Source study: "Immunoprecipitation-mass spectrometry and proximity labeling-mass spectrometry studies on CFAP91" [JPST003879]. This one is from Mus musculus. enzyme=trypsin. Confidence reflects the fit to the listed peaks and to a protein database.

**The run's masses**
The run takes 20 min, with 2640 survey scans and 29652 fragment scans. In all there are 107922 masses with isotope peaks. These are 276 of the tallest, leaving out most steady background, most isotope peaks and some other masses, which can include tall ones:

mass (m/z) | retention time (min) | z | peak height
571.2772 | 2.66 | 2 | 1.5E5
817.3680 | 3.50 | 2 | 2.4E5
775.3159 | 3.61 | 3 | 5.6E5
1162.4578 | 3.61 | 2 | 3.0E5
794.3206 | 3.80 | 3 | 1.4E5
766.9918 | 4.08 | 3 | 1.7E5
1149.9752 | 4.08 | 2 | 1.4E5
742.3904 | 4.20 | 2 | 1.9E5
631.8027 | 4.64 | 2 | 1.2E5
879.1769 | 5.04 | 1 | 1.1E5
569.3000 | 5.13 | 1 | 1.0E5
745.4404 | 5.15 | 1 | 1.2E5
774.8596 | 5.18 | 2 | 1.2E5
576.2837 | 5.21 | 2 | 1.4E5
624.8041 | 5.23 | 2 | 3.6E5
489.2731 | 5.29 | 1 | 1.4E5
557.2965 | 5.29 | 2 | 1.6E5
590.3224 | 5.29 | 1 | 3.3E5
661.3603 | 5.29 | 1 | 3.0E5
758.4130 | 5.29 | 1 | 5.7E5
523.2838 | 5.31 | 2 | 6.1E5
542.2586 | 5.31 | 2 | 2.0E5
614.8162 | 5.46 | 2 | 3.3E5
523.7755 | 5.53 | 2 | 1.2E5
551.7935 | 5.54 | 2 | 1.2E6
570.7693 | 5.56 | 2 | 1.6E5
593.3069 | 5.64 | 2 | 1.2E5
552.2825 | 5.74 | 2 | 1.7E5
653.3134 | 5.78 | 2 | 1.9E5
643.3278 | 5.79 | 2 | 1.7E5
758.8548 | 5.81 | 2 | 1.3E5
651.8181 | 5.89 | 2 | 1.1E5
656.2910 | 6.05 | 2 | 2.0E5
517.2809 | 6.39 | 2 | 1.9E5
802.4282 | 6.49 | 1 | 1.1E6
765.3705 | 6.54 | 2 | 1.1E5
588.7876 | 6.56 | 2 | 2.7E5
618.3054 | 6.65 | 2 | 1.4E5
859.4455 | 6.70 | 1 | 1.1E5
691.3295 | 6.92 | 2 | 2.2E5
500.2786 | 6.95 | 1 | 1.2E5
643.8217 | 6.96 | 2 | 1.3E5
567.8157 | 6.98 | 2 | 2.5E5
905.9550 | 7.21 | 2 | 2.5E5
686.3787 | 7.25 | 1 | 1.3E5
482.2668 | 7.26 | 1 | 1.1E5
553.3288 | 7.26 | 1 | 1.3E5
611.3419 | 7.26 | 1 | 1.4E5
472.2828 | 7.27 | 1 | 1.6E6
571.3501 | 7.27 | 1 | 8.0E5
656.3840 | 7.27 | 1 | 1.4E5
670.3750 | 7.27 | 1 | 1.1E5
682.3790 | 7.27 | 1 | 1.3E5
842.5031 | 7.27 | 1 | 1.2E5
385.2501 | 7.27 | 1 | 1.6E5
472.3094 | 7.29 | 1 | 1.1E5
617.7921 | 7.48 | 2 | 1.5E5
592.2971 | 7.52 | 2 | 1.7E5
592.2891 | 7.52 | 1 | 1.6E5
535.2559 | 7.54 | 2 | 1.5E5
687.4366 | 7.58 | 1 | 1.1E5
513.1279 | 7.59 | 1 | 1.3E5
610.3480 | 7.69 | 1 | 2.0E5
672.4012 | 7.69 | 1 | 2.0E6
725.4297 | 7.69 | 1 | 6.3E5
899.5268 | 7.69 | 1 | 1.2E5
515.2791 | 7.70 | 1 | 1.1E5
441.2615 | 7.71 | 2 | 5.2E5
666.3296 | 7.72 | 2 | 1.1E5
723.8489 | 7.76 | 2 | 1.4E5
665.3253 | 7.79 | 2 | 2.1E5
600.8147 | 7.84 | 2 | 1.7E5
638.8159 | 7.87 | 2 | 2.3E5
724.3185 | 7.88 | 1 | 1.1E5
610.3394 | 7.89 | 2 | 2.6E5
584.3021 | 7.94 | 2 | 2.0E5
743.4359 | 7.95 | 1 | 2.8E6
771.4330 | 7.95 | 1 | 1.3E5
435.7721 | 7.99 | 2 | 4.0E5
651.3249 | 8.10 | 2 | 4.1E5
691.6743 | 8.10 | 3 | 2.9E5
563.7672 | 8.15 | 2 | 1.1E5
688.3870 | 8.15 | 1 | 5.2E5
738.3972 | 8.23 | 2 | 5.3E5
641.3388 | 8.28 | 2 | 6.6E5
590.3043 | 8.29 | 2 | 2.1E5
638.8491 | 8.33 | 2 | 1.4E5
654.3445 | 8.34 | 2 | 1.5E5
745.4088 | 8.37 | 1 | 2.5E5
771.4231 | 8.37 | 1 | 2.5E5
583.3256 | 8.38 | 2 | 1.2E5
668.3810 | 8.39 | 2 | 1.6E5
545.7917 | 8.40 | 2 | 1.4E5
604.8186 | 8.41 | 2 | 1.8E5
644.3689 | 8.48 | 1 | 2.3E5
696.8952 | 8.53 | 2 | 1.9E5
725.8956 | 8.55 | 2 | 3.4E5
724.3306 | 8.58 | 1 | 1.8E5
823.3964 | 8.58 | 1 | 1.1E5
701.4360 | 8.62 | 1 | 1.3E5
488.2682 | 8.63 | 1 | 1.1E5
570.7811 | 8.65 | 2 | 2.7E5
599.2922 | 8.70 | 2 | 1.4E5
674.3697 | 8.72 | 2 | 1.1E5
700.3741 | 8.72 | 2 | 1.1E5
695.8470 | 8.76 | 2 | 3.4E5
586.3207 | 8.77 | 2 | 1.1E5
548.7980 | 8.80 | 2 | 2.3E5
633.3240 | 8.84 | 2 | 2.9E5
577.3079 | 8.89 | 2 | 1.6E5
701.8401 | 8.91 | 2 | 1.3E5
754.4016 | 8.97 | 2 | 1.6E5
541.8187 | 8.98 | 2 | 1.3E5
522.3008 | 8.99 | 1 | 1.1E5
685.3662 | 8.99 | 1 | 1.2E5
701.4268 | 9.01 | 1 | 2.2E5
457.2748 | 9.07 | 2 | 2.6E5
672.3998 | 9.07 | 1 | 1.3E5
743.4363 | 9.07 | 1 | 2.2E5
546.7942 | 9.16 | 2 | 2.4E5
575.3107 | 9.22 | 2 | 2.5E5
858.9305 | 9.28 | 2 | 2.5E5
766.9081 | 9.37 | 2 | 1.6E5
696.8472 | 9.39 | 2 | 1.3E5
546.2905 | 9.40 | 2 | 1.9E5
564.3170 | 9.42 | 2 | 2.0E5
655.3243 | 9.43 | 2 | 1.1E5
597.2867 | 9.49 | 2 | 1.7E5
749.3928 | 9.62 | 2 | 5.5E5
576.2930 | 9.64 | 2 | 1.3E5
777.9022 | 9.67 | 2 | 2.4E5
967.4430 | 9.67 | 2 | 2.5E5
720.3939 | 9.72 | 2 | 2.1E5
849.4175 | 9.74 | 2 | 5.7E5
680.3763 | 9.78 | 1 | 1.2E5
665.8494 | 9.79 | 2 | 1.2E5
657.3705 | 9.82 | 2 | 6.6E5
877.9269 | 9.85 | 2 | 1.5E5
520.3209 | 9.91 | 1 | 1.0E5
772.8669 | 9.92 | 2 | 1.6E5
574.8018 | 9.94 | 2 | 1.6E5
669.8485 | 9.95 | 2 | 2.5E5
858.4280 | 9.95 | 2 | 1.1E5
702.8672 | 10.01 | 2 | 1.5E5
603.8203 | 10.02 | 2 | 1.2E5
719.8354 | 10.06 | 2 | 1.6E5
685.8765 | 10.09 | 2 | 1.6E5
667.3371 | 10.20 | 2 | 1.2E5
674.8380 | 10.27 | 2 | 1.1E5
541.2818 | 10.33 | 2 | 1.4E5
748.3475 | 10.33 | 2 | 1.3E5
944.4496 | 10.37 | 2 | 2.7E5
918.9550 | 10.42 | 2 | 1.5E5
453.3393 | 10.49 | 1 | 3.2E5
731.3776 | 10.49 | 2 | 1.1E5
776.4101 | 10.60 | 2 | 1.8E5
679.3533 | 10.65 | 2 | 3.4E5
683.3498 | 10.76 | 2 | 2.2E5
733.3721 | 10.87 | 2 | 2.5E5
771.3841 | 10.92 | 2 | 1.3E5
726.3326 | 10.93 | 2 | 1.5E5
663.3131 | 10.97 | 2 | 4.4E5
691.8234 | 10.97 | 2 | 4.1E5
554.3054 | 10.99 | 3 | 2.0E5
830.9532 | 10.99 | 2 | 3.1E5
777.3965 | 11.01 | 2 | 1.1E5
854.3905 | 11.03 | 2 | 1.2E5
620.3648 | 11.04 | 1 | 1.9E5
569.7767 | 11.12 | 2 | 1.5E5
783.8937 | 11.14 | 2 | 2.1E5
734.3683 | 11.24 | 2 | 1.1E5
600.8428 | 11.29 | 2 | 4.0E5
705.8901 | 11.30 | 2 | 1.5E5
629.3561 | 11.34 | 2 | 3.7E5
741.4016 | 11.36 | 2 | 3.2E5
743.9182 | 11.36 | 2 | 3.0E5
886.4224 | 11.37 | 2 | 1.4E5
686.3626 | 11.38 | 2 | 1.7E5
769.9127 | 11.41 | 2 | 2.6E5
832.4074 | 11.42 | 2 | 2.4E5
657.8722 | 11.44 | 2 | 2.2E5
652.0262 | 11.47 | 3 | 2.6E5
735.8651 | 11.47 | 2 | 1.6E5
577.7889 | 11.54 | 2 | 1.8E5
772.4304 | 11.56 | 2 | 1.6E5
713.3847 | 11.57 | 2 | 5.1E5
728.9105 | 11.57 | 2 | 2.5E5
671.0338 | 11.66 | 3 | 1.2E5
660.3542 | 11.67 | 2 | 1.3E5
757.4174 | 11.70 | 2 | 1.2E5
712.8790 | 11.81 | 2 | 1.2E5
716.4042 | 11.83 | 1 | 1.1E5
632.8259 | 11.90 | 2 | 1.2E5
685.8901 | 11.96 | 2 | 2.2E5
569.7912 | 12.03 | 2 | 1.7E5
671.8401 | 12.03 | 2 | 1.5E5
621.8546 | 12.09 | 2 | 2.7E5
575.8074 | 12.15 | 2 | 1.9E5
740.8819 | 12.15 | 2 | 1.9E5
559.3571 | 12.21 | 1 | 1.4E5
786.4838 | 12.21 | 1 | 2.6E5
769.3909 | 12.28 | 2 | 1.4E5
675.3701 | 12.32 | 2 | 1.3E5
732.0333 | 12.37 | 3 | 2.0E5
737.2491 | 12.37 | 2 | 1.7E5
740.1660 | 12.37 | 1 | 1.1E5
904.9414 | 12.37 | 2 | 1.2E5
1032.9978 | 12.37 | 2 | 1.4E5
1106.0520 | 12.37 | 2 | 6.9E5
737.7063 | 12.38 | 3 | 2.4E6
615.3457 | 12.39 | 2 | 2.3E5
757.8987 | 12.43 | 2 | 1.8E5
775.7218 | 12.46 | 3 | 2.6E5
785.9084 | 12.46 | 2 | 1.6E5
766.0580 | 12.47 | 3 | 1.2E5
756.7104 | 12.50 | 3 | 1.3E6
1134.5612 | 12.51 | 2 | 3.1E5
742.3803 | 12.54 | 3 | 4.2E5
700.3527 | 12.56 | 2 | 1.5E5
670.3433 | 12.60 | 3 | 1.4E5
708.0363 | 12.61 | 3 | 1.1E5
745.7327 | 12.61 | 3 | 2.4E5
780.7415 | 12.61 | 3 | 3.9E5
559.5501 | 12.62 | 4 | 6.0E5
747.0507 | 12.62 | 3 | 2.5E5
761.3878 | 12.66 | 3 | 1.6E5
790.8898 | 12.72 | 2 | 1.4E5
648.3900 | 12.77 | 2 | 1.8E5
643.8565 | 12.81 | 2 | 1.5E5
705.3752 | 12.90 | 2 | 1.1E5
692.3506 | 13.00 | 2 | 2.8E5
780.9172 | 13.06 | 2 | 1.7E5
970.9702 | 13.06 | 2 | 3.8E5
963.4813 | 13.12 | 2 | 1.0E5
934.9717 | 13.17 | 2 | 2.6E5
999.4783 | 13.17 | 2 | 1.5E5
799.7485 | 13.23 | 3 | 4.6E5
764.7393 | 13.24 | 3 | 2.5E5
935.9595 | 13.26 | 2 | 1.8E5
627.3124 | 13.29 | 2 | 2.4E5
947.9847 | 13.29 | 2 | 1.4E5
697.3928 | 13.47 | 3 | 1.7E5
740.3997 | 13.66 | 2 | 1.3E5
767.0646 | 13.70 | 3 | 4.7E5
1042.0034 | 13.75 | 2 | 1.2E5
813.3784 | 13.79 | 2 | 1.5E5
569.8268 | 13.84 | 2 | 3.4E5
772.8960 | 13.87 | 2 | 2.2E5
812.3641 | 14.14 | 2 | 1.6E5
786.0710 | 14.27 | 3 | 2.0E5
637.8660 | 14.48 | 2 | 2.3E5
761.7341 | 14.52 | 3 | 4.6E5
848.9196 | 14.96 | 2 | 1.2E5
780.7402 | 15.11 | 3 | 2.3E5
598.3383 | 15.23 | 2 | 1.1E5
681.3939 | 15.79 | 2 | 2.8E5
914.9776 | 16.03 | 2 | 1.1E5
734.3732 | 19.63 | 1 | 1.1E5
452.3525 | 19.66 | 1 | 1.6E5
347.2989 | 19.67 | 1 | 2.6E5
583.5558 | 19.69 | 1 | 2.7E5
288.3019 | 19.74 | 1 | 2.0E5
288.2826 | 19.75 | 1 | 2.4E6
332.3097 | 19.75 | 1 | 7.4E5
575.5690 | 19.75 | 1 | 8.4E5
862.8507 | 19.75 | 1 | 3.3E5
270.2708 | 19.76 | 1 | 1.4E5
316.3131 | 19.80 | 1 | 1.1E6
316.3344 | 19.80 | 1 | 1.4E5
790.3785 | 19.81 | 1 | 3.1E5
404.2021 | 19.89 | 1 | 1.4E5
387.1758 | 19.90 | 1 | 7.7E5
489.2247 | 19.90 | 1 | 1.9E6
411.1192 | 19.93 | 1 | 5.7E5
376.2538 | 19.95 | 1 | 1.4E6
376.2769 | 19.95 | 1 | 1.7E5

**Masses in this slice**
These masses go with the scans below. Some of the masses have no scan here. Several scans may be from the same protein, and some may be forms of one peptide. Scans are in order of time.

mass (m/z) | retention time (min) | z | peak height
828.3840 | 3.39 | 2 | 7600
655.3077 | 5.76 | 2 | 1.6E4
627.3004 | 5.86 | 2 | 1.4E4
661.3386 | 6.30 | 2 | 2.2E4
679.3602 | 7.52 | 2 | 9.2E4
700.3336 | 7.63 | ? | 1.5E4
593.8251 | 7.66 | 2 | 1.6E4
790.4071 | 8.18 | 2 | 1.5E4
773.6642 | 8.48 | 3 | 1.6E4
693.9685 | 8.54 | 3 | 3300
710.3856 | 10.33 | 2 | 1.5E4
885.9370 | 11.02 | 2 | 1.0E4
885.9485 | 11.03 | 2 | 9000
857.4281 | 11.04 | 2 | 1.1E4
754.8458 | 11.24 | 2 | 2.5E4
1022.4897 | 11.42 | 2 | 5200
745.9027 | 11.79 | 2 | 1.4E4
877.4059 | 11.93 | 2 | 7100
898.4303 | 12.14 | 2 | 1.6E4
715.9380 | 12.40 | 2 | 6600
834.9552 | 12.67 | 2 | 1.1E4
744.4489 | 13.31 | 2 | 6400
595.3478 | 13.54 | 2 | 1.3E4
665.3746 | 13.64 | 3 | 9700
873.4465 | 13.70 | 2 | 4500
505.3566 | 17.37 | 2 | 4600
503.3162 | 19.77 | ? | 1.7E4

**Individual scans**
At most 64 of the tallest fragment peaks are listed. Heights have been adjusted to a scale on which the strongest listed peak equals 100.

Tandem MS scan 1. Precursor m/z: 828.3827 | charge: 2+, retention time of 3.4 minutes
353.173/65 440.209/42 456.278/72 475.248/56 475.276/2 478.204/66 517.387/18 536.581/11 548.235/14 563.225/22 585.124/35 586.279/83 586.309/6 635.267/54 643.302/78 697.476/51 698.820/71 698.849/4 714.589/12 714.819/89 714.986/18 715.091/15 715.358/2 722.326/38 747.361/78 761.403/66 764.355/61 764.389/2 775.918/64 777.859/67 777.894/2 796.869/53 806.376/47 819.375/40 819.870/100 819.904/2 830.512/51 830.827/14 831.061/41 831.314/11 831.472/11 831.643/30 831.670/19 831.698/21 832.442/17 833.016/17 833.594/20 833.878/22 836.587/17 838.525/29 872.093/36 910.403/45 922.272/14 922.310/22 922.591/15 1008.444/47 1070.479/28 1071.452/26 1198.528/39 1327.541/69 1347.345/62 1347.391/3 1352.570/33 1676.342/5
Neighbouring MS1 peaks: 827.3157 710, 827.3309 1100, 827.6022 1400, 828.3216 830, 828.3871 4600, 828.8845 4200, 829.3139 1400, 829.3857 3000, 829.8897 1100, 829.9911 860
Assignments: none
Proposed sequence: unassigned

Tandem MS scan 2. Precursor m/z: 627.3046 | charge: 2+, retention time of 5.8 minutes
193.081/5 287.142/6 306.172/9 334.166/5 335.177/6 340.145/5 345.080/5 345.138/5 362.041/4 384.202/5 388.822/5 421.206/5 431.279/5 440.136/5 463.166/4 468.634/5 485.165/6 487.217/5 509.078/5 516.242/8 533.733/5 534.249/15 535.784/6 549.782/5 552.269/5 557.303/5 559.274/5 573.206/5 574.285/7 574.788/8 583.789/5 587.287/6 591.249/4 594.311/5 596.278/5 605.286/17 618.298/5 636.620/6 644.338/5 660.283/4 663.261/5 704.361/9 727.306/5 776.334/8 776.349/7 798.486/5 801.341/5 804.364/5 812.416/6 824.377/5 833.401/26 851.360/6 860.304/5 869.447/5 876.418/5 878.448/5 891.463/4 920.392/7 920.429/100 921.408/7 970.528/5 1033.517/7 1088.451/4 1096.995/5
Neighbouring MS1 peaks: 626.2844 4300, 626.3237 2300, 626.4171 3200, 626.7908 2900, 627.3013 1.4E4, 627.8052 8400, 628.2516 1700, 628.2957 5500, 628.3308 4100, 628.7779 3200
Assignments: 534.249 = y5+ | 605.286 = y6+ | 704.361 = y7+ | 833.401 = y8+ | 920.429 = y9+ | 1033.517 = y10+ | 421.206 = b3+ | 516.242 = y5-H2O+ | 587.287 = y6-H2O+ | 618.298 = prec-H2O++ | 345.138 = ASGE internal
Proposed sequence: (+57.02)-YLSEVASGENK
Certainty: 0.85
From: 14-3-3 protein beta/alpha (Ywhab, Q9CQV8)

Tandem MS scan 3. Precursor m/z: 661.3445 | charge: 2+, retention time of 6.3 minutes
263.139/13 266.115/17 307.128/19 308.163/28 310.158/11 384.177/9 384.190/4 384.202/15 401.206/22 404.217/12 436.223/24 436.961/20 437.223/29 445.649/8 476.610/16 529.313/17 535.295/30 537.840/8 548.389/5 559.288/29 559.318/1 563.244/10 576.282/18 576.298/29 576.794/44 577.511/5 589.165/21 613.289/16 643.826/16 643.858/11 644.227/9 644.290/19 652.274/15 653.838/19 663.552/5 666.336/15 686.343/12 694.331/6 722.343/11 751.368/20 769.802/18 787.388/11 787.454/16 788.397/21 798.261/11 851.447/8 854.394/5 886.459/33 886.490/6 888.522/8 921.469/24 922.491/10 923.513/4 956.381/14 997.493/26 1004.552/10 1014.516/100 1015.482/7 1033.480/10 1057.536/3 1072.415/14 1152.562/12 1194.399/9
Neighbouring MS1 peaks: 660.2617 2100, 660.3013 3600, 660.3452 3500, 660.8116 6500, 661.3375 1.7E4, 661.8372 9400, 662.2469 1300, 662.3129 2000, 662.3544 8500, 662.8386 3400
Assignments: 401.206 = y3+ | 686.343 = y6+ | 787.388 = y7+ | 886.459 = y8+ | 1014.516 = y9+ | 576.298 = y10++ | 436.223 = b3+ | 535.295 = b4+ | 921.469 = b8+ | 384.190 = y3-NH3+ | 997.493 = y9-NH3+ | 310.158 = b5-NH3++
Proposed sequence: (+57.02)-IHQVTGLDPER
Certainty: 0.75
Close rivals: IH(+57.02)QVTGLDPER, 0.10
Localization is not certain.
From: Leucine-rich repeat-containing protein 23 (Lrrc23, O35125)

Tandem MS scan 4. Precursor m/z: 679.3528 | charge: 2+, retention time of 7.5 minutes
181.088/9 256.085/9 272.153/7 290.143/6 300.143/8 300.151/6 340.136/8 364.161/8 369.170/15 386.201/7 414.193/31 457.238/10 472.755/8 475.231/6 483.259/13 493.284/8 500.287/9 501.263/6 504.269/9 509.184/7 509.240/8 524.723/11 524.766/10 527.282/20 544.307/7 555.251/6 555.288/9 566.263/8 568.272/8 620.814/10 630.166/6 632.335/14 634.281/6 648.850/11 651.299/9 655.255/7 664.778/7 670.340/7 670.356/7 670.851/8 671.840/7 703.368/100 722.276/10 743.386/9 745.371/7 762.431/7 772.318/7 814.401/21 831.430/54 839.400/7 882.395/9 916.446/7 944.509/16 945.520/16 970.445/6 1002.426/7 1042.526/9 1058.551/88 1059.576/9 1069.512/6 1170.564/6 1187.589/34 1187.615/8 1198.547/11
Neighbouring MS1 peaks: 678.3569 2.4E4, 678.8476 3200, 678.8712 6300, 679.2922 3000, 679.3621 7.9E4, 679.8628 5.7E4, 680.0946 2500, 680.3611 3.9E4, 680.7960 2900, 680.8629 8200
Assignments: 504.269 = y4+ | 632.335 = y5+ | 703.368 = y6+ | 831.430 = y7+ | 944.509 = y8+ | 472.755 = y8++ | 1058.551 = y9+ | 1187.589 = y10+ | 300.151 = b2+ | 414.193 = b3+ | 527.282 = b4+ | 814.401 = y7-NH3+ | 1170.564 = y10-NH3+ | 386.201 = a3+ | 670.356 = prec-H2O++ | 670.851 = prec-NH3++ | 945.520 = y8+ isotope
Proposed sequence: (+57.02)-IENLQAQSELR
Certainty: 0.85
From: Dynein axonemal assembly factor 1 (Dnaaf1, Q9D2H9)

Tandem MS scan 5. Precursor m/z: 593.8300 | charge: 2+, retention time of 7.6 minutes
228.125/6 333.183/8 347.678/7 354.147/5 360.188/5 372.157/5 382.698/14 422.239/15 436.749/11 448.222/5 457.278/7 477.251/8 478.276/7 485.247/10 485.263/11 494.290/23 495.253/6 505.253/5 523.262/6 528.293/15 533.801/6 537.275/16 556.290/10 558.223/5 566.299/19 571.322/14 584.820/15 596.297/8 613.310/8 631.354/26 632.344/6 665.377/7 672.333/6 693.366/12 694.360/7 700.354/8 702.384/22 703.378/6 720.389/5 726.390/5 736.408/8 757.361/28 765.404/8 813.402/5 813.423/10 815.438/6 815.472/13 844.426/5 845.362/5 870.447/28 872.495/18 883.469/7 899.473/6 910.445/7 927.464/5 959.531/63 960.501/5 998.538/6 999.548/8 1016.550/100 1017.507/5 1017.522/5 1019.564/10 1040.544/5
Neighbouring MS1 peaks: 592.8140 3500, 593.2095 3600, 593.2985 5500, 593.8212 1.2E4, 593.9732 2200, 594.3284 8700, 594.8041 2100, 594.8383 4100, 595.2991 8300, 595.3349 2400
Assignments: 494.290 = y4+ | 631.354 = y5+ | 702.384 = y6+ | 815.472 = y7+ | 872.495 = y8+ | 436.749 = y8++ | 959.531 = y9+ | 1016.550 = y10+ | 485.263 = b5+ | 693.366 = b7+ | 382.698 = b8++ | 927.464 = b9+ | 1040.544 = b10+ | 998.538 = y10-H2O+ | 457.278 = a5+ | 899.473 = a9+ | 584.820 = prec-H2O++ | 485.247 = HAYI internal
Proposed sequence: (+57.02)-IGSGLAHAYIK
Certainty: 0.80
From: Leucine-rich repeat-containing protein 23 (Lrrc23, O35125), if the peptide is right

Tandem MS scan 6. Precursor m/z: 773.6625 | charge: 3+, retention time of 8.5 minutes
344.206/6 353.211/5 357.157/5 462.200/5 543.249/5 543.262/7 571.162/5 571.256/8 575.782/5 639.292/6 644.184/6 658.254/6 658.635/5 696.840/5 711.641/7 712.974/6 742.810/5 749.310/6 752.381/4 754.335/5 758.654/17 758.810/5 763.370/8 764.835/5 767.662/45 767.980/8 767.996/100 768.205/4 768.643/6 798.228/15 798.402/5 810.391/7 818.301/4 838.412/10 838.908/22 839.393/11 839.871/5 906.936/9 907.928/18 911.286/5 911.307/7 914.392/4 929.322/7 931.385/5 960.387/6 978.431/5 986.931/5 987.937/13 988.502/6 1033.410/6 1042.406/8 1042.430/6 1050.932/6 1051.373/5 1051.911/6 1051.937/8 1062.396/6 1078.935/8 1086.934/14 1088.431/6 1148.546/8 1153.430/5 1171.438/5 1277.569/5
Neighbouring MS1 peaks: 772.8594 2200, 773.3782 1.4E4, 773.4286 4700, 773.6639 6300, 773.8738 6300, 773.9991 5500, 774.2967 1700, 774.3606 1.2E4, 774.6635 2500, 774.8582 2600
Assignments: 344.206 = y6++ | 988.502 = y9+ | 1148.546 = y10+ | 1277.569 = y11+ | 639.292 = y11++ | 752.381 = y13++ | 838.412 = y15++ | 906.936 = y16++ | 986.931 = y17++ | 711.641 = y18+++ | 644.184 = b4+ | 929.322 = b7+ | 1042.406 = b8+ | 1171.438 = b9+ | 1086.934 = b18++ | 978.431 = y17-NH3++ | 798.228 = b6-H2O+ | 911.307 = b7-H2O+ | 1153.430 = b9-H2O+ | 767.662 = prec-H2O+++ | 767.996 = prec-NH3+++
Proposed sequence: (+57.02)-EC(+57.02)C(+57.02)HGDLLEC(+57.02)ADDRAELAK
Certainty: 0.55
Close rivals: E(+57.02)C(+57.02)C(+57.02)HGDLLEC(+57.02)ADDRAELAK, 0.25; EC(+57.02)C(+57.02)H(+57.02)GDLLEC(+57.02)ADDRAELAK, 0.10
Localization is not certain.
From: Albumin (Alb, P07724)

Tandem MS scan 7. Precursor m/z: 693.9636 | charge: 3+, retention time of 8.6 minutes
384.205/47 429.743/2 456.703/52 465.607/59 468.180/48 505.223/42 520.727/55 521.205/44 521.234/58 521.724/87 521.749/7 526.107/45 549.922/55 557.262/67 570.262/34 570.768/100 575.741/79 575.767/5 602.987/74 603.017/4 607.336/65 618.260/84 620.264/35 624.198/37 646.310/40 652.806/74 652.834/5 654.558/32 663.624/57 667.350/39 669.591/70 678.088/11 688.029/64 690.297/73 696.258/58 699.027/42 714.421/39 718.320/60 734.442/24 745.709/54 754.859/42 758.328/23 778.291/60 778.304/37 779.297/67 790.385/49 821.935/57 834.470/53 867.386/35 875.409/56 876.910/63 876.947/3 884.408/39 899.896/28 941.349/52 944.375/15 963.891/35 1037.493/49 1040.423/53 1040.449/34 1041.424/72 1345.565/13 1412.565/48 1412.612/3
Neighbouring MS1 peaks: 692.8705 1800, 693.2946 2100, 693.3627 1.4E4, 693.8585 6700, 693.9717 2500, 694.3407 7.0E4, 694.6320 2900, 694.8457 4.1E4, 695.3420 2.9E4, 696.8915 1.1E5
Assignments: 521.205 = y4+ | 618.260 = y5+ | 778.291 = y6+ | 941.349 = y7+ | 1040.423 = y8+ | 1412.565 = y11+ | 384.205 = b3+ | 456.703 = b7++ | 1040.449 = b8+ | 520.727 = b8++ | 570.262 = b9++ | 575.741 = y9-H2O++ | 944.375 = b15-H2O++
Proposed sequence: HFVFHDEQVYC(+57.02)PDC(+57.02)AR
Certainty: 0.99
From: Four and a half LIM domains 4 (Fhl4, Q8CDC8)

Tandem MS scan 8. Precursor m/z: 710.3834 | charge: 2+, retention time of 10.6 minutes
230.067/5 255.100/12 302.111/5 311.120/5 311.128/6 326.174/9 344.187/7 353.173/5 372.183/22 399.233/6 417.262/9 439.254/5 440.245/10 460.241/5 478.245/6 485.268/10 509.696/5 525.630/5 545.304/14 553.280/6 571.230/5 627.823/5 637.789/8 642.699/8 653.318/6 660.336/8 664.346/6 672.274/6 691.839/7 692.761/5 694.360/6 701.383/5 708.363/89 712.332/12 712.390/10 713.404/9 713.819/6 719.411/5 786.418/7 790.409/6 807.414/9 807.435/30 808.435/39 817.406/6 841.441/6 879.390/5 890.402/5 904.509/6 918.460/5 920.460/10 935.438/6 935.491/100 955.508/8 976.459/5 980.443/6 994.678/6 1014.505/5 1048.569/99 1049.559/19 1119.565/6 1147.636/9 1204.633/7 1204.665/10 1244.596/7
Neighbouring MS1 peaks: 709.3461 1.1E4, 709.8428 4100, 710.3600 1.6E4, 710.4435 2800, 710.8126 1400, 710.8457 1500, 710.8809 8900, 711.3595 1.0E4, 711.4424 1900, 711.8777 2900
Assignments: 545.304 = y4+ | 708.363 = y5+ | 807.435 = y6+ | 935.491 = y7+ | 1048.569 = y8+ | 1147.636 = y9+ | 1204.665 = y10+ | 372.183 = b4+ | 485.268 = b5+ | 712.390 = b7+ | 399.233 = y3-NH3+ | 790.409 = y6-NH3+ | 918.460 = y7-NH3+ | 701.383 = prec-H2O++
Proposed sequence: (+57.02)-GTGVIQVYEIQR
Certainty: 0.70
From: Dynein axonemal assembly factor 10 (Dnaaf10, Q8BGF3), if the peptide is right

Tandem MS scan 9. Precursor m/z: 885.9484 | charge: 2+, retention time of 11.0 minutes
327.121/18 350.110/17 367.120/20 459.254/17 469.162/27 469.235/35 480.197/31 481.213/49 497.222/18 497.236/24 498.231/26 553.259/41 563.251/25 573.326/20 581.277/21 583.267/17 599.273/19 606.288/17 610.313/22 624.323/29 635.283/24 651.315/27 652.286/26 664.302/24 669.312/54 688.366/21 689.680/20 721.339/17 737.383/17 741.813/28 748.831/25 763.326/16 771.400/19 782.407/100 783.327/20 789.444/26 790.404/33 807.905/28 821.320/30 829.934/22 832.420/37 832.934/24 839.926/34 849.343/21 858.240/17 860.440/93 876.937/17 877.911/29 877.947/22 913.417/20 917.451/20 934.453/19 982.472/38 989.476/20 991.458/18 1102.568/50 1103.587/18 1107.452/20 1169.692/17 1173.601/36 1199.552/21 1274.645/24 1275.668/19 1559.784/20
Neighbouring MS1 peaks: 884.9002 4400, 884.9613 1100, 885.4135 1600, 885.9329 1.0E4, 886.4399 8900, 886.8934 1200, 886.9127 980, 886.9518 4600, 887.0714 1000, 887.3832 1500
Assignments: 573.326 = y5+ | 688.366 = y6+ | 860.440 = y8+ | 989.476 = y9+ | 1102.568 = y10+ | 1173.601 = y11+ | 1274.645 = y12+ | 1559.784 = y15+ | 327.121 = b3+ | 497.236 = b5+ | 669.312 = b7+ | 782.407 = b8+ | 982.472 = b10+ | 771.400 = y7-H2O+ | 651.315 = b7-H2O+ | 469.235 = a5+ | 876.937 = prec-H2O++
Proposed sequence: (+57.02)-GPDGLTALEATDNQAIK
Certainty: 0.70
From: Myotrophin (Mtpn, P62774), if the peptide is right

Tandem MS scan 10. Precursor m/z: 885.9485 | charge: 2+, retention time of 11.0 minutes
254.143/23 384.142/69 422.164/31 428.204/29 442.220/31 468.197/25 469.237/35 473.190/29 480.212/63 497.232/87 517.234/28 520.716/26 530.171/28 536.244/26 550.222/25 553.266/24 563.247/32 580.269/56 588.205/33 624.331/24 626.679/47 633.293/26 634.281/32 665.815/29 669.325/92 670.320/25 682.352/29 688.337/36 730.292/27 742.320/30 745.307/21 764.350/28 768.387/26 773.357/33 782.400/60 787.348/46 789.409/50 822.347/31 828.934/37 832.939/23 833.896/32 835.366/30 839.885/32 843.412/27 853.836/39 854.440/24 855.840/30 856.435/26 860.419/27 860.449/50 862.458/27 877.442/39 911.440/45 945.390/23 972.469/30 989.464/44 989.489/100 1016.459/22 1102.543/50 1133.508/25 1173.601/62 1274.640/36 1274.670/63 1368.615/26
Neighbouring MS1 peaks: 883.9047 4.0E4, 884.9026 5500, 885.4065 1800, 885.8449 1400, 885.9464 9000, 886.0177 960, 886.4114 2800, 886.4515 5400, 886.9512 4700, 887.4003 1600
Assignments: 789.409 = y7+ | 860.449 = y8+ | 989.489 = y9+ | 1173.601 = y11+ | 1274.670 = y12+ | 828.934 = y16++ | 497.232 = b5+ | 669.325 = b7+ | 782.400 = b8+ | 911.440 = b9+ | 843.412 = y8-NH3+ | 972.469 = y9-NH3+ | 580.269 = b6-H2O+ | 469.237 = a5+ | 877.442 = prec-NH3++
Proposed sequence: (+57.02)-GPDGLTALEATDNQAIK
Certainty: 0.40
From: Myotrophin (Mtpn, P62774), if the peptide is right

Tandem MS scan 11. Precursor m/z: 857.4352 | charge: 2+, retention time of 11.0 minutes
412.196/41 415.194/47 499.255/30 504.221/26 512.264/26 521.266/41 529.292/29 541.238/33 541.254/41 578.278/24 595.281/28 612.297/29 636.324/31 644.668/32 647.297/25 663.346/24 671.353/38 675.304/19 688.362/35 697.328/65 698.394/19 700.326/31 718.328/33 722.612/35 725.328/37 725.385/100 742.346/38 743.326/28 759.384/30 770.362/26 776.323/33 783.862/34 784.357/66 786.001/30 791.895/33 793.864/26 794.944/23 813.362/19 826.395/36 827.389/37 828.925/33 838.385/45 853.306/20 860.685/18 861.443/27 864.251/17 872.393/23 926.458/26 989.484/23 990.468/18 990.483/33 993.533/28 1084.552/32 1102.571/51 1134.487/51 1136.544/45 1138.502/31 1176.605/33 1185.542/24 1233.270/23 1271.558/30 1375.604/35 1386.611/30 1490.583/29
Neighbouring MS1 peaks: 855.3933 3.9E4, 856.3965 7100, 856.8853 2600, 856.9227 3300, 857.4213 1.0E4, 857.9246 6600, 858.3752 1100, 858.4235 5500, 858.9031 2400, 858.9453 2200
Assignments: 688.362 = y6+ | 989.484 = y9+ | 1102.571 = y10+ | 828.925 = y16++ | 541.254 = b6+ | 612.297 = b7+ | 725.385 = b8+ | 1084.552 = y10-H2O+
Proposed sequence: GPDGLTALEATDNQAIK
Certainty: 0.90
From: Myotrophin (Mtpn, P62774)

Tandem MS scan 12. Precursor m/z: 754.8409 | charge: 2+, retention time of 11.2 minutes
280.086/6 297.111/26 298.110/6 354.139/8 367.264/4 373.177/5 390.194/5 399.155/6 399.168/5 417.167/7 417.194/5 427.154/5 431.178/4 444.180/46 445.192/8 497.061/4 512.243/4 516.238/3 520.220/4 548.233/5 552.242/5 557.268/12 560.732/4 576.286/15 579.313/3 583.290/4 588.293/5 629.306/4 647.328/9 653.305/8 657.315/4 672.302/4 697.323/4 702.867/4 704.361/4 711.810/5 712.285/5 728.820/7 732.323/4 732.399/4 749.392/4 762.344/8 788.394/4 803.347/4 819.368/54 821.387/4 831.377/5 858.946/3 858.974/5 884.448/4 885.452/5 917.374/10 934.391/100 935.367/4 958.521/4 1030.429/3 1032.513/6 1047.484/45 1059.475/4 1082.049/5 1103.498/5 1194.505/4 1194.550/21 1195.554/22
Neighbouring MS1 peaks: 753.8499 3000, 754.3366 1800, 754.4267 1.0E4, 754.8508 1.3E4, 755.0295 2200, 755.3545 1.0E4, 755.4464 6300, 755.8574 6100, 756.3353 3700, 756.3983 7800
Assignments: 576.286 = y4+ | 647.328 = y5+ | 762.344 = y6+ | 819.368 = y7+ | 934.391 = y8+ | 1047.484 = y9+ | 1194.550 = y10+ | 373.177 = y3-NH3+ | 629.306 = y5-H2O+ | 917.374 = y8-NH3+ | 653.305 = y11-NH3++ | 444.180 = b3-H2O+ | 557.268 = b4-H2O+ | 672.302 = b5-H2O+ | 1195.554 = y10+ isotope
Proposed sequence: E(+57.02)QFLDGDAWTNR
Certainty: 0.35
Close rivals: (+57.02)-EQFLDGDAWTNR, 0.25
Localization is not certain.
From: Calreticulin (Calr, P14211), if the peptide is right

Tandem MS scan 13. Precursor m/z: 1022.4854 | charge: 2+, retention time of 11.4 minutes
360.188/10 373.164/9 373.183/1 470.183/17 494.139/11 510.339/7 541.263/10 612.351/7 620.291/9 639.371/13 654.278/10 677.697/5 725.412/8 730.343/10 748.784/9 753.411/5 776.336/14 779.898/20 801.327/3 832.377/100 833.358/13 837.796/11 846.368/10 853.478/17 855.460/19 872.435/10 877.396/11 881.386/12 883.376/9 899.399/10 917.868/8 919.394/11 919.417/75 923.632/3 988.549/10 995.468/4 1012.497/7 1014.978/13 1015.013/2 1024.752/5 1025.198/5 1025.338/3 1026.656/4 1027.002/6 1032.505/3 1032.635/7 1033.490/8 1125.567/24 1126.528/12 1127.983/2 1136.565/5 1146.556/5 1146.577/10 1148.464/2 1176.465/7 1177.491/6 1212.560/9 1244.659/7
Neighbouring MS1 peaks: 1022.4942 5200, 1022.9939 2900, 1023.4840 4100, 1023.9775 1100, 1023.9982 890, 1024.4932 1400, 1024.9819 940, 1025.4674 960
Assignments: 620.291 = y6+ | 832.377 = y8+ | 919.417 = y9+ | 1032.505 = y10+ | 1244.659 = y12+ | 373.164 = b4+ | 899.399 = b9+ | 1012.497 = b10+ | 1125.567 = b11+ | 470.183 = b5-H2O+ | 654.278 = b7-H2O+ | 881.386 = b9-H2O+ | 995.468 = b10-NH3+
Proposed sequence: ESGVDPSQVLLSPDSSEAAR
Certainty: 0.90
From: Sperm-associated antigen 1 (Spag1, Q80ZX8)

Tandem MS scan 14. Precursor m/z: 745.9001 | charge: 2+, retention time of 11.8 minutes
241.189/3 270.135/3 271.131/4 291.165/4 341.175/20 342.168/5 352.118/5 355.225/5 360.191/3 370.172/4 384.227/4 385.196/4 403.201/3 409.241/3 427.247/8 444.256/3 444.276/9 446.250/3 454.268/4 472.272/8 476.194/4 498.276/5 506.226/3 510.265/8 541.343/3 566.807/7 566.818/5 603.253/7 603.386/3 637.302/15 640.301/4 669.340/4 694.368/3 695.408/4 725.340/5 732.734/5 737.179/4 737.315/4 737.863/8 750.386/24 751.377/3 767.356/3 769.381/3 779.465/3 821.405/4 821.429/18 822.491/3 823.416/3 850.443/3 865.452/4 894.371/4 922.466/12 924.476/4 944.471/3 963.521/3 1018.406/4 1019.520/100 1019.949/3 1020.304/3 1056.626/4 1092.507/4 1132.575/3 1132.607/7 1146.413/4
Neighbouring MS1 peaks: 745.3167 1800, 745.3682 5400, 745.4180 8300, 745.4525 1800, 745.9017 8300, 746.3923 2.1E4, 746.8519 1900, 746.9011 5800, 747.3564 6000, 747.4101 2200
Assignments: 403.201 = y3+ | 637.302 = y5+ | 750.386 = y6+ | 821.429 = y7+ | 922.466 = y8+ | 1019.520 = y9+ | 510.265 = y9++ | 1132.607 = y10+ | 566.807 = y10++ | 472.272 = b5+ | 454.268 = b5-H2O+ | 444.276 = a5+
Proposed sequence: SLSALPTAIAYNNR
Certainty: 0.99
From: Sperm-associated antigen 1 (Spag1, Q80ZX8)

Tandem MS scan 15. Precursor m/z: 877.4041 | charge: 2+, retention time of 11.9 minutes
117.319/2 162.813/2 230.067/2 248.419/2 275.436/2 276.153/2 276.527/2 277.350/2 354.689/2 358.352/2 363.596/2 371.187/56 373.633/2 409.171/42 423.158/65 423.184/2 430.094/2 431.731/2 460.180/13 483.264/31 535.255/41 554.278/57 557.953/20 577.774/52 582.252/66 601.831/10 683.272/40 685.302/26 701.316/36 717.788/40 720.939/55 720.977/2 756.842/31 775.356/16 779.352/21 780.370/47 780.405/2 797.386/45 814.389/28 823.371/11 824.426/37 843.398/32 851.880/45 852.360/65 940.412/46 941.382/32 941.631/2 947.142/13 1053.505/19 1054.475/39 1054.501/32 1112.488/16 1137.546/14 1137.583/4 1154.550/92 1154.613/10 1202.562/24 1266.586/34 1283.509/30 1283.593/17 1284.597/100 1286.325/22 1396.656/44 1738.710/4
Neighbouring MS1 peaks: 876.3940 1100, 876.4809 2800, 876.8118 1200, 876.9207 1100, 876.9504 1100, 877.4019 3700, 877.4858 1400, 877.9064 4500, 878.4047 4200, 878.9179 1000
Assignments: 535.255 = y4+ | 940.412 = y8+ | 1053.505 = y9+ | 1154.550 = y10+ | 577.774 = y10++ | 1283.593 = y11+ | 1396.656 = y12+ | 701.316 = b6+ | 814.389 = b7+ | 1137.546 = y10-NH3+ | 1266.586 = y11-NH3+ | 582.252 = b5-H2O+
Proposed sequence: DNQIETLNGFSQEMK
Certainty: 0.90
From: Leucine-rich repeat-containing protein 23 (Lrrc23, O35125)

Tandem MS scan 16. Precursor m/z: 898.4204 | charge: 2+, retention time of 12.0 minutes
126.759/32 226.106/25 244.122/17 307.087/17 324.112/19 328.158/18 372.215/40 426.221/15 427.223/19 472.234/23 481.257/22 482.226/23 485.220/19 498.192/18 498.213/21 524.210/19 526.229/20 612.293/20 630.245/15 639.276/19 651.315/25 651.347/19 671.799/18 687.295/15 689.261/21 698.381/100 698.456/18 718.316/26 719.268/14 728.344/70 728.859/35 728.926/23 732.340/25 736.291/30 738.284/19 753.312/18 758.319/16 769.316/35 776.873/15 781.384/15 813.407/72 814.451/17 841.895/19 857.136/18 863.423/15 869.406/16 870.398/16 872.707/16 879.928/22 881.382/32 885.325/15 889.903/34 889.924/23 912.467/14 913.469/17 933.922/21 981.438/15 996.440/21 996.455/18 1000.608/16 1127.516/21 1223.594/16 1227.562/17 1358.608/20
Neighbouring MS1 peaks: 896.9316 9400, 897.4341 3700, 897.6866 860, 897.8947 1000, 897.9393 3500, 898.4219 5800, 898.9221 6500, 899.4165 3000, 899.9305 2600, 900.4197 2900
Assignments: 372.215 = y3+ | 698.381 = y6+ | 813.407 = y7+ | 912.467 = y8+ | 1358.608 = y11+ | 728.344 = y12++ | 753.312 = b6+ | 324.112 = b3-NH3+ | 736.291 = b6-NH3+ | 889.903 = prec-NH3++ | 639.276 = PEPWE internal
Proposed sequence: NPEPWEMVDPTQPQK
Certainty: 0.90
From: Normal mucosa of esophagus-specific gene 1 protein (Nmes1, Q810Q5)

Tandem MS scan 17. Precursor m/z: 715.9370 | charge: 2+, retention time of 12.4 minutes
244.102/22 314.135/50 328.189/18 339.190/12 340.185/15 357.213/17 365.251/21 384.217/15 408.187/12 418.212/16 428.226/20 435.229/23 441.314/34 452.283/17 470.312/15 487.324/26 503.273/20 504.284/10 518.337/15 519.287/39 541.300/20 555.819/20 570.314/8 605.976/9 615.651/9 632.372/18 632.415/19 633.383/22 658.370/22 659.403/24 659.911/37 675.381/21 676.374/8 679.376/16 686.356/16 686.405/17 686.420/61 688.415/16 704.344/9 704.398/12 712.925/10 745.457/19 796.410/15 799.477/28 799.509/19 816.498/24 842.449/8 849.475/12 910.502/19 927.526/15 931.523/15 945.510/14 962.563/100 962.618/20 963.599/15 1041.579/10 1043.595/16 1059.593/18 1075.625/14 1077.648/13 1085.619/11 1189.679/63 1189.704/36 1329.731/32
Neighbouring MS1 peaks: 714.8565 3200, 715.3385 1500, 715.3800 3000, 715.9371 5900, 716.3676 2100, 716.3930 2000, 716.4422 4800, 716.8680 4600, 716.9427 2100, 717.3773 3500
Assignments: 487.324 = y4+ | 686.420 = y6+ | 799.509 = y7+ | 962.563 = y8+ | 1189.704 = y10+ | 659.403 = y11++ | 632.372 = b5+ | 745.457 = b6+ | 816.498 = b7+ | 452.283 = b4-NH3+ | 799.477 = b7-NH3+ | 927.526 = b8-NH3+ | 1041.579 = b9-NH3+ | 504.284 = NLYL internal
Proposed sequence: LKNLYLAQNLLK
Certainty: 0.99
From: Leucine-rich repeat-containing protein 23 (Lrrc23, O35125)

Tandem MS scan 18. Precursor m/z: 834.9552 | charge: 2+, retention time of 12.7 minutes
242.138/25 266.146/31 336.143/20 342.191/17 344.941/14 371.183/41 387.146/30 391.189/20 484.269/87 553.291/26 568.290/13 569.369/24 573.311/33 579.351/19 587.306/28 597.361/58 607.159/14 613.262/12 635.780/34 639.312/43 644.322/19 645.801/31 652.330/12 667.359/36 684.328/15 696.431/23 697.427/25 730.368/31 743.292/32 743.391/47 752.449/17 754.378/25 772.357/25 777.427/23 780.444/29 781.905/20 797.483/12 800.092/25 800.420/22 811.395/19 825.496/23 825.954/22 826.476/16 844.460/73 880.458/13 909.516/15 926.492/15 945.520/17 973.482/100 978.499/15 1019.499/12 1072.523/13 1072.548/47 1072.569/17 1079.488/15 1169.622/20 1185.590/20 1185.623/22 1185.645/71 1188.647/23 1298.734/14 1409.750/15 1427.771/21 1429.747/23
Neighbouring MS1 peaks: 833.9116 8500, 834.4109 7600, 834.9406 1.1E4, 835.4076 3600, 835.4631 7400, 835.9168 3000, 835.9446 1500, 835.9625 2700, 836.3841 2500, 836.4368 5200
Assignments: 391.189 = y3+ | 743.391 = y7+ | 844.460 = y8+ | 973.482 = y9+ | 1072.569 = y10+ | 1185.645 = y11+ | 1298.734 = y12+ | 1427.771 = y13+ | 484.269 = b4+ | 597.361 = b5+ | 696.431 = b6+ | 1409.750 = y13-H2O+ | 579.351 = b5-H2O+ | 569.369 = a5+ | 825.954 = prec-H2O++
Proposed sequence: IQEIIVETPALASER
Certainty: 0.99
From: UBX domain-containing protein 11 (Ubxn11, Q9D572)

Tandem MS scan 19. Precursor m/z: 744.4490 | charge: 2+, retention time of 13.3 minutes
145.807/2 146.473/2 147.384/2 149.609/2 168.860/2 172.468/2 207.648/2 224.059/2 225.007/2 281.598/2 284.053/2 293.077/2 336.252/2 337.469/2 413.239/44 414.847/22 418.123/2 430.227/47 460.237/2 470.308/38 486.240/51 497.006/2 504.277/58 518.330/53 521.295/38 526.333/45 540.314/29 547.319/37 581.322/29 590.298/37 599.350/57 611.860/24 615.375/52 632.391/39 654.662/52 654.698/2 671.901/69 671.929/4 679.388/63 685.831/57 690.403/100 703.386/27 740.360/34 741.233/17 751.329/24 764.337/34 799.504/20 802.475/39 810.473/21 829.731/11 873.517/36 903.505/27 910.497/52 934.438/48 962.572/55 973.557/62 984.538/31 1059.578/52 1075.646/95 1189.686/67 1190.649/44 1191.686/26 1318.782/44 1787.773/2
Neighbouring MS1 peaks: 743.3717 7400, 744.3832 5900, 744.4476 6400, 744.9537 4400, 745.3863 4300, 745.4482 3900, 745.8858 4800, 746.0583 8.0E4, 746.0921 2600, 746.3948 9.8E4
Compared with scan 17, the neutral mass is about 57.02 Da heavier. Shared peaks include that scan's y7+, y8+ and y10+. Shifted by that mass: that scan's b6+ to 802.475, b7+ to 873.517.
Assignments: 615.375 = y5+ | 799.504 = y7+ | 962.572 = y8+ | 1075.646 = y9+ | 1189.686 = y10+ | 526.333 = b4+ | 802.475 = b6+ | 873.517 = b7+ | 984.538 = b8-NH3+ | 504.277 = NLYL internal
Proposed sequence: (+57.02)-LKNLYLAQNLLK
Certainty: 0.55
From: Leucine-rich repeat-containing protein 23 (Lrrc23, O35125), if the peptide is right

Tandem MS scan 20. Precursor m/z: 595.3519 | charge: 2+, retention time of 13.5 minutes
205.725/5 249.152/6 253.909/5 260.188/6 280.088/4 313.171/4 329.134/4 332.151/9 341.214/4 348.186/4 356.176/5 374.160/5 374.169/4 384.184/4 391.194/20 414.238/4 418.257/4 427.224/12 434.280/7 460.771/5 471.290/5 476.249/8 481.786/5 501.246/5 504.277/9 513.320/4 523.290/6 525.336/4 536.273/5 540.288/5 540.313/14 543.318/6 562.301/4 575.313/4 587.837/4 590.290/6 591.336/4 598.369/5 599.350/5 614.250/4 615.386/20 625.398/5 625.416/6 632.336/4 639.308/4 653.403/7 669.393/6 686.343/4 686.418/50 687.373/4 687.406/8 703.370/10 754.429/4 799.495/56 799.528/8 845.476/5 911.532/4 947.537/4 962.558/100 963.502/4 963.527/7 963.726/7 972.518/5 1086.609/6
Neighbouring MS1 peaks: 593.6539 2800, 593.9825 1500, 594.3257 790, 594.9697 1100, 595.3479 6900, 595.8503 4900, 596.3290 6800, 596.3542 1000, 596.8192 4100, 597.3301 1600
Compared with scan 17, the neutral mass is about 241.17 Da lighter. Recurring here: scan 17's y6+, y7+ and y8+. Moved by the same mass: scan 17's b5+ to 391.194 (b3+ here), b6+ to 504.277 (b4+ here), b7+ to 575.313 (b5+ here).
Assignments: 686.418 = y6+ | 799.495 = y7+ | 962.558 = y8+ | 481.786 = y8++ | 391.194 = b3+ | 504.277 = b4+ | 575.313 = b5+ | 703.370 = b6+ | 669.393 = y6-NH3+ | 374.169 = b3-NH3+ | 686.343 = b6-NH3+ | 341.214 = NLL internal | 348.186 = YLA internal | 427.224 = LAQN internal | 476.249 = YLAQ internal
Proposed sequence: NLYLAQNLLK
Certainty: 0.99
From: Leucine-rich repeat-containing protein 23 (Lrrc23, O35125)

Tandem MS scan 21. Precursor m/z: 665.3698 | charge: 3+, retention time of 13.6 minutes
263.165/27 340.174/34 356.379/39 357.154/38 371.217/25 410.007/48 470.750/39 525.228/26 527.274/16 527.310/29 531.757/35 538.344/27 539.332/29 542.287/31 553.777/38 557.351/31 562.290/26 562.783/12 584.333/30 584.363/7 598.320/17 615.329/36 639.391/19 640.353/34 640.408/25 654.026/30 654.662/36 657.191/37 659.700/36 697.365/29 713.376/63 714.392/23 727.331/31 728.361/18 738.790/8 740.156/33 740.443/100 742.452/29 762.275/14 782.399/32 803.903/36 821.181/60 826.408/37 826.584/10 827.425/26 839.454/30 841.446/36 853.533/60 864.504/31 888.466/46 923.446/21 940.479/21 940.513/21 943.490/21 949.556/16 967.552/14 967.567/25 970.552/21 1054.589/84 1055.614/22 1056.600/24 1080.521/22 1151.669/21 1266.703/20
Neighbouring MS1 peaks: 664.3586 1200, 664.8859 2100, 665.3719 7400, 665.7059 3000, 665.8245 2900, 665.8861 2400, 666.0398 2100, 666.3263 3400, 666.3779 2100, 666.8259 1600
Assignments: 538.344 = y4+ | 639.391 = y5+ | 740.443 = y6+ | 853.533 = y7+ | 967.567 = y8+ | 1054.589 = y9+ | 584.333 = b5+ | 713.376 = b6+ | 827.425 = b7+ | 940.513 = b8+ | 470.750 = b8++ | 949.556 = y8-H2O+ | 697.365 = y12-NH3++ | 562.290 = b10-H2O++ | 562.783 = b10-NH3++ | 659.700 = prec-NH3+++
Proposed sequence: (+57.02)-KVEGLENLSNLTTLHLR
Certainty: 0.25
Close rivals: KVEGLE(+57.02)NLSNLTTLHLR, 0.15; KVE(+57.02)GLENLSNLTTLHLR, 0.15; K(+57.02)VEGLENLSNLTTLHLR, 0.05
Localization is not certain.
From: Leucine-rich repeat-containing protein 23 (Lrrc23, O35125), if the peptide is right

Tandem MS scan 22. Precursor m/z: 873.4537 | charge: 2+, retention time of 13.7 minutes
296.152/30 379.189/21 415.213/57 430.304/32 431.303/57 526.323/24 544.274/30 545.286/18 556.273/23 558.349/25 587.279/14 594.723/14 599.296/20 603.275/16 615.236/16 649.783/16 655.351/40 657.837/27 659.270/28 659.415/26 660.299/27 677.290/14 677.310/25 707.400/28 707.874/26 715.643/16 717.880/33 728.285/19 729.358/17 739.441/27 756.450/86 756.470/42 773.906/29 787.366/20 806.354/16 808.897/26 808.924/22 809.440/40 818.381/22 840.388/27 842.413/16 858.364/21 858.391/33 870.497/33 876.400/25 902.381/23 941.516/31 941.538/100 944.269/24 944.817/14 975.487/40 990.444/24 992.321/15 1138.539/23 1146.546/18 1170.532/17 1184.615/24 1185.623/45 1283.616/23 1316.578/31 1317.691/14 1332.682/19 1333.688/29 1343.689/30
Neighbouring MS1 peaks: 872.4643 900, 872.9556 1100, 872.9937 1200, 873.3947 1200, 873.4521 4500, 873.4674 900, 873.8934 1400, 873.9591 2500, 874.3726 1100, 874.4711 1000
Assignments: 430.304 = y4+ | 558.349 = y5+ | 659.415 = y6+ | 756.470 = y7+ | 870.497 = y8+ | 941.538 = y9+ | 1184.615 = y11+ | 808.924 = y15++ | 415.213 = b4+ | 677.310 = b6+ | 876.400 = b8+ | 990.444 = b9+ | 1316.578 = b12+ | 739.441 = y7-NH3+ | 657.837 = y12-NH3++ | 707.874 = y13-H2O++ | 296.152 = b3-H2O+ | 544.274 = b5-H2O+ | 787.366 = b7-H2O+ | 858.391 = b8-H2O+ | 1170.532 = b11-H2O+
Proposed sequence: EALTFDQANPTQILGK
Certainty: 0.99
From: Phospholipase A-2-activating protein (Plaa, P27612)

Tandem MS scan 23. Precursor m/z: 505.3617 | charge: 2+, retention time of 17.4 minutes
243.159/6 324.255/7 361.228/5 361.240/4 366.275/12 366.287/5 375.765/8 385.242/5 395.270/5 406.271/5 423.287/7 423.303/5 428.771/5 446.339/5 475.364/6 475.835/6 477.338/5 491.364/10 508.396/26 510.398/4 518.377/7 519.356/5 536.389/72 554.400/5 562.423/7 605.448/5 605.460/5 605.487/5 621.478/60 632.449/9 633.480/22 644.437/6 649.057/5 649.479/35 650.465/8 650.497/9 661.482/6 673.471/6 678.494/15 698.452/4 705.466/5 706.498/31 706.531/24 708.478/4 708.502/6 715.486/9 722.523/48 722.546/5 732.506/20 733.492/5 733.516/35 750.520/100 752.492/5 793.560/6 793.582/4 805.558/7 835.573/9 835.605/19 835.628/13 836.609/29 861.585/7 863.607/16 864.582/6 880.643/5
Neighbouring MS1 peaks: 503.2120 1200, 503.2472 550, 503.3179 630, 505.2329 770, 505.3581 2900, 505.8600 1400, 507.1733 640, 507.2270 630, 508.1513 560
Assignments: none
Proposed sequence: no peptide assigned

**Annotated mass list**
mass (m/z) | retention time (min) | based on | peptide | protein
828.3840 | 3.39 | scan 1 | unlabelled | -
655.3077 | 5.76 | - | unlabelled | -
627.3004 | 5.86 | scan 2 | (+57.02)-YLSEVASGENK | Ywhab
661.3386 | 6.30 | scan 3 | (+57.02)-IHQVTGLDPER (site uncertain) | Lrrc23
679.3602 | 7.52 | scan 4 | (+57.02)-IENLQAQSELR | Dnaaf1
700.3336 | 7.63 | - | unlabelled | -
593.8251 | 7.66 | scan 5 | (+57.02)-IGSGLAHAYIK (uncertain) | Lrrc23, if the peptide is right
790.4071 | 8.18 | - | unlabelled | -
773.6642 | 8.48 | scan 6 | (+57.02)-EC(+57.02)C(+57.02)HGDLLEC(+57.02)ADDRAELAK (site uncertain) | Alb
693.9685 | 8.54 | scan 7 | HFVFHDEQVYC(+57.02)PDC(+57.02)AR | Fhl4
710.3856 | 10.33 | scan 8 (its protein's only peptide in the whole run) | (+57.02)-GTGVIQVYEIQR (uncertain) | Dnaaf10, if the peptide is right (rests on one peptide)
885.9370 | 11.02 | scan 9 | (+57.02)-GPDGLTALEATDNQAIK (uncertain) | Mtpn, if the peptide is right
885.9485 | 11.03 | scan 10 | (+57.02)-GPDGLTALEATDNQAIK (only a guess) | Mtpn, if the peptide is right
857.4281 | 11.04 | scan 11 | GPDGLTALEATDNQAIK | Mtpn
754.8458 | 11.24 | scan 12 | E(+57.02)QFLDGDAWTNR (only a guess) | Calr, if the peptide is right
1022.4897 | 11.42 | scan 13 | ESGVDPSQVLLSPDSSEAAR | Spag1
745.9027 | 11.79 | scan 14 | SLSALPTAIAYNNR | Spag1
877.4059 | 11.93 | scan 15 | DNQIETLNGFSQEMK | Lrrc23
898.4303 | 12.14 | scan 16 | NPEPWEMVDPTQPQK | Nmes1
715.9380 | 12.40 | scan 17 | LKNLYLAQNLLK | Lrrc23
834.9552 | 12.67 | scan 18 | IQEIIVETPALASER | Ubxn11
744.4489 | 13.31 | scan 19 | (+57.02)-LKNLYLAQNLLK (uncertain) | Lrrc23, if the peptide is right
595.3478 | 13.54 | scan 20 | NLYLAQNLLK | Lrrc23
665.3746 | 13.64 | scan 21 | (+57.02)-KVEGLENLSNLTTLHLR (only a guess) | Lrrc23, if the peptide is right
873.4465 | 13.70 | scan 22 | EALTFDQANPTQILGK | Plaa
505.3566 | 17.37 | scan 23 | unlabelled | -
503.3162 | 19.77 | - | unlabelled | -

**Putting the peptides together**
- Scans 3, 15, 17 and 20: 4 peptides of Leucine-rich repeat-containing protein 23 (Lrrc23, O35125). These scans cover residues 164-174, 199-210 and 228-242 of its 340 residues. Scans 5, 19 and 21 may belong here too.
- Scans 13 and 14: 2 peptides of Sperm-associated antigen 1 (Spag1, Q80ZX8). These scans cover residues 239-252 and 692-711 of its 901 residues.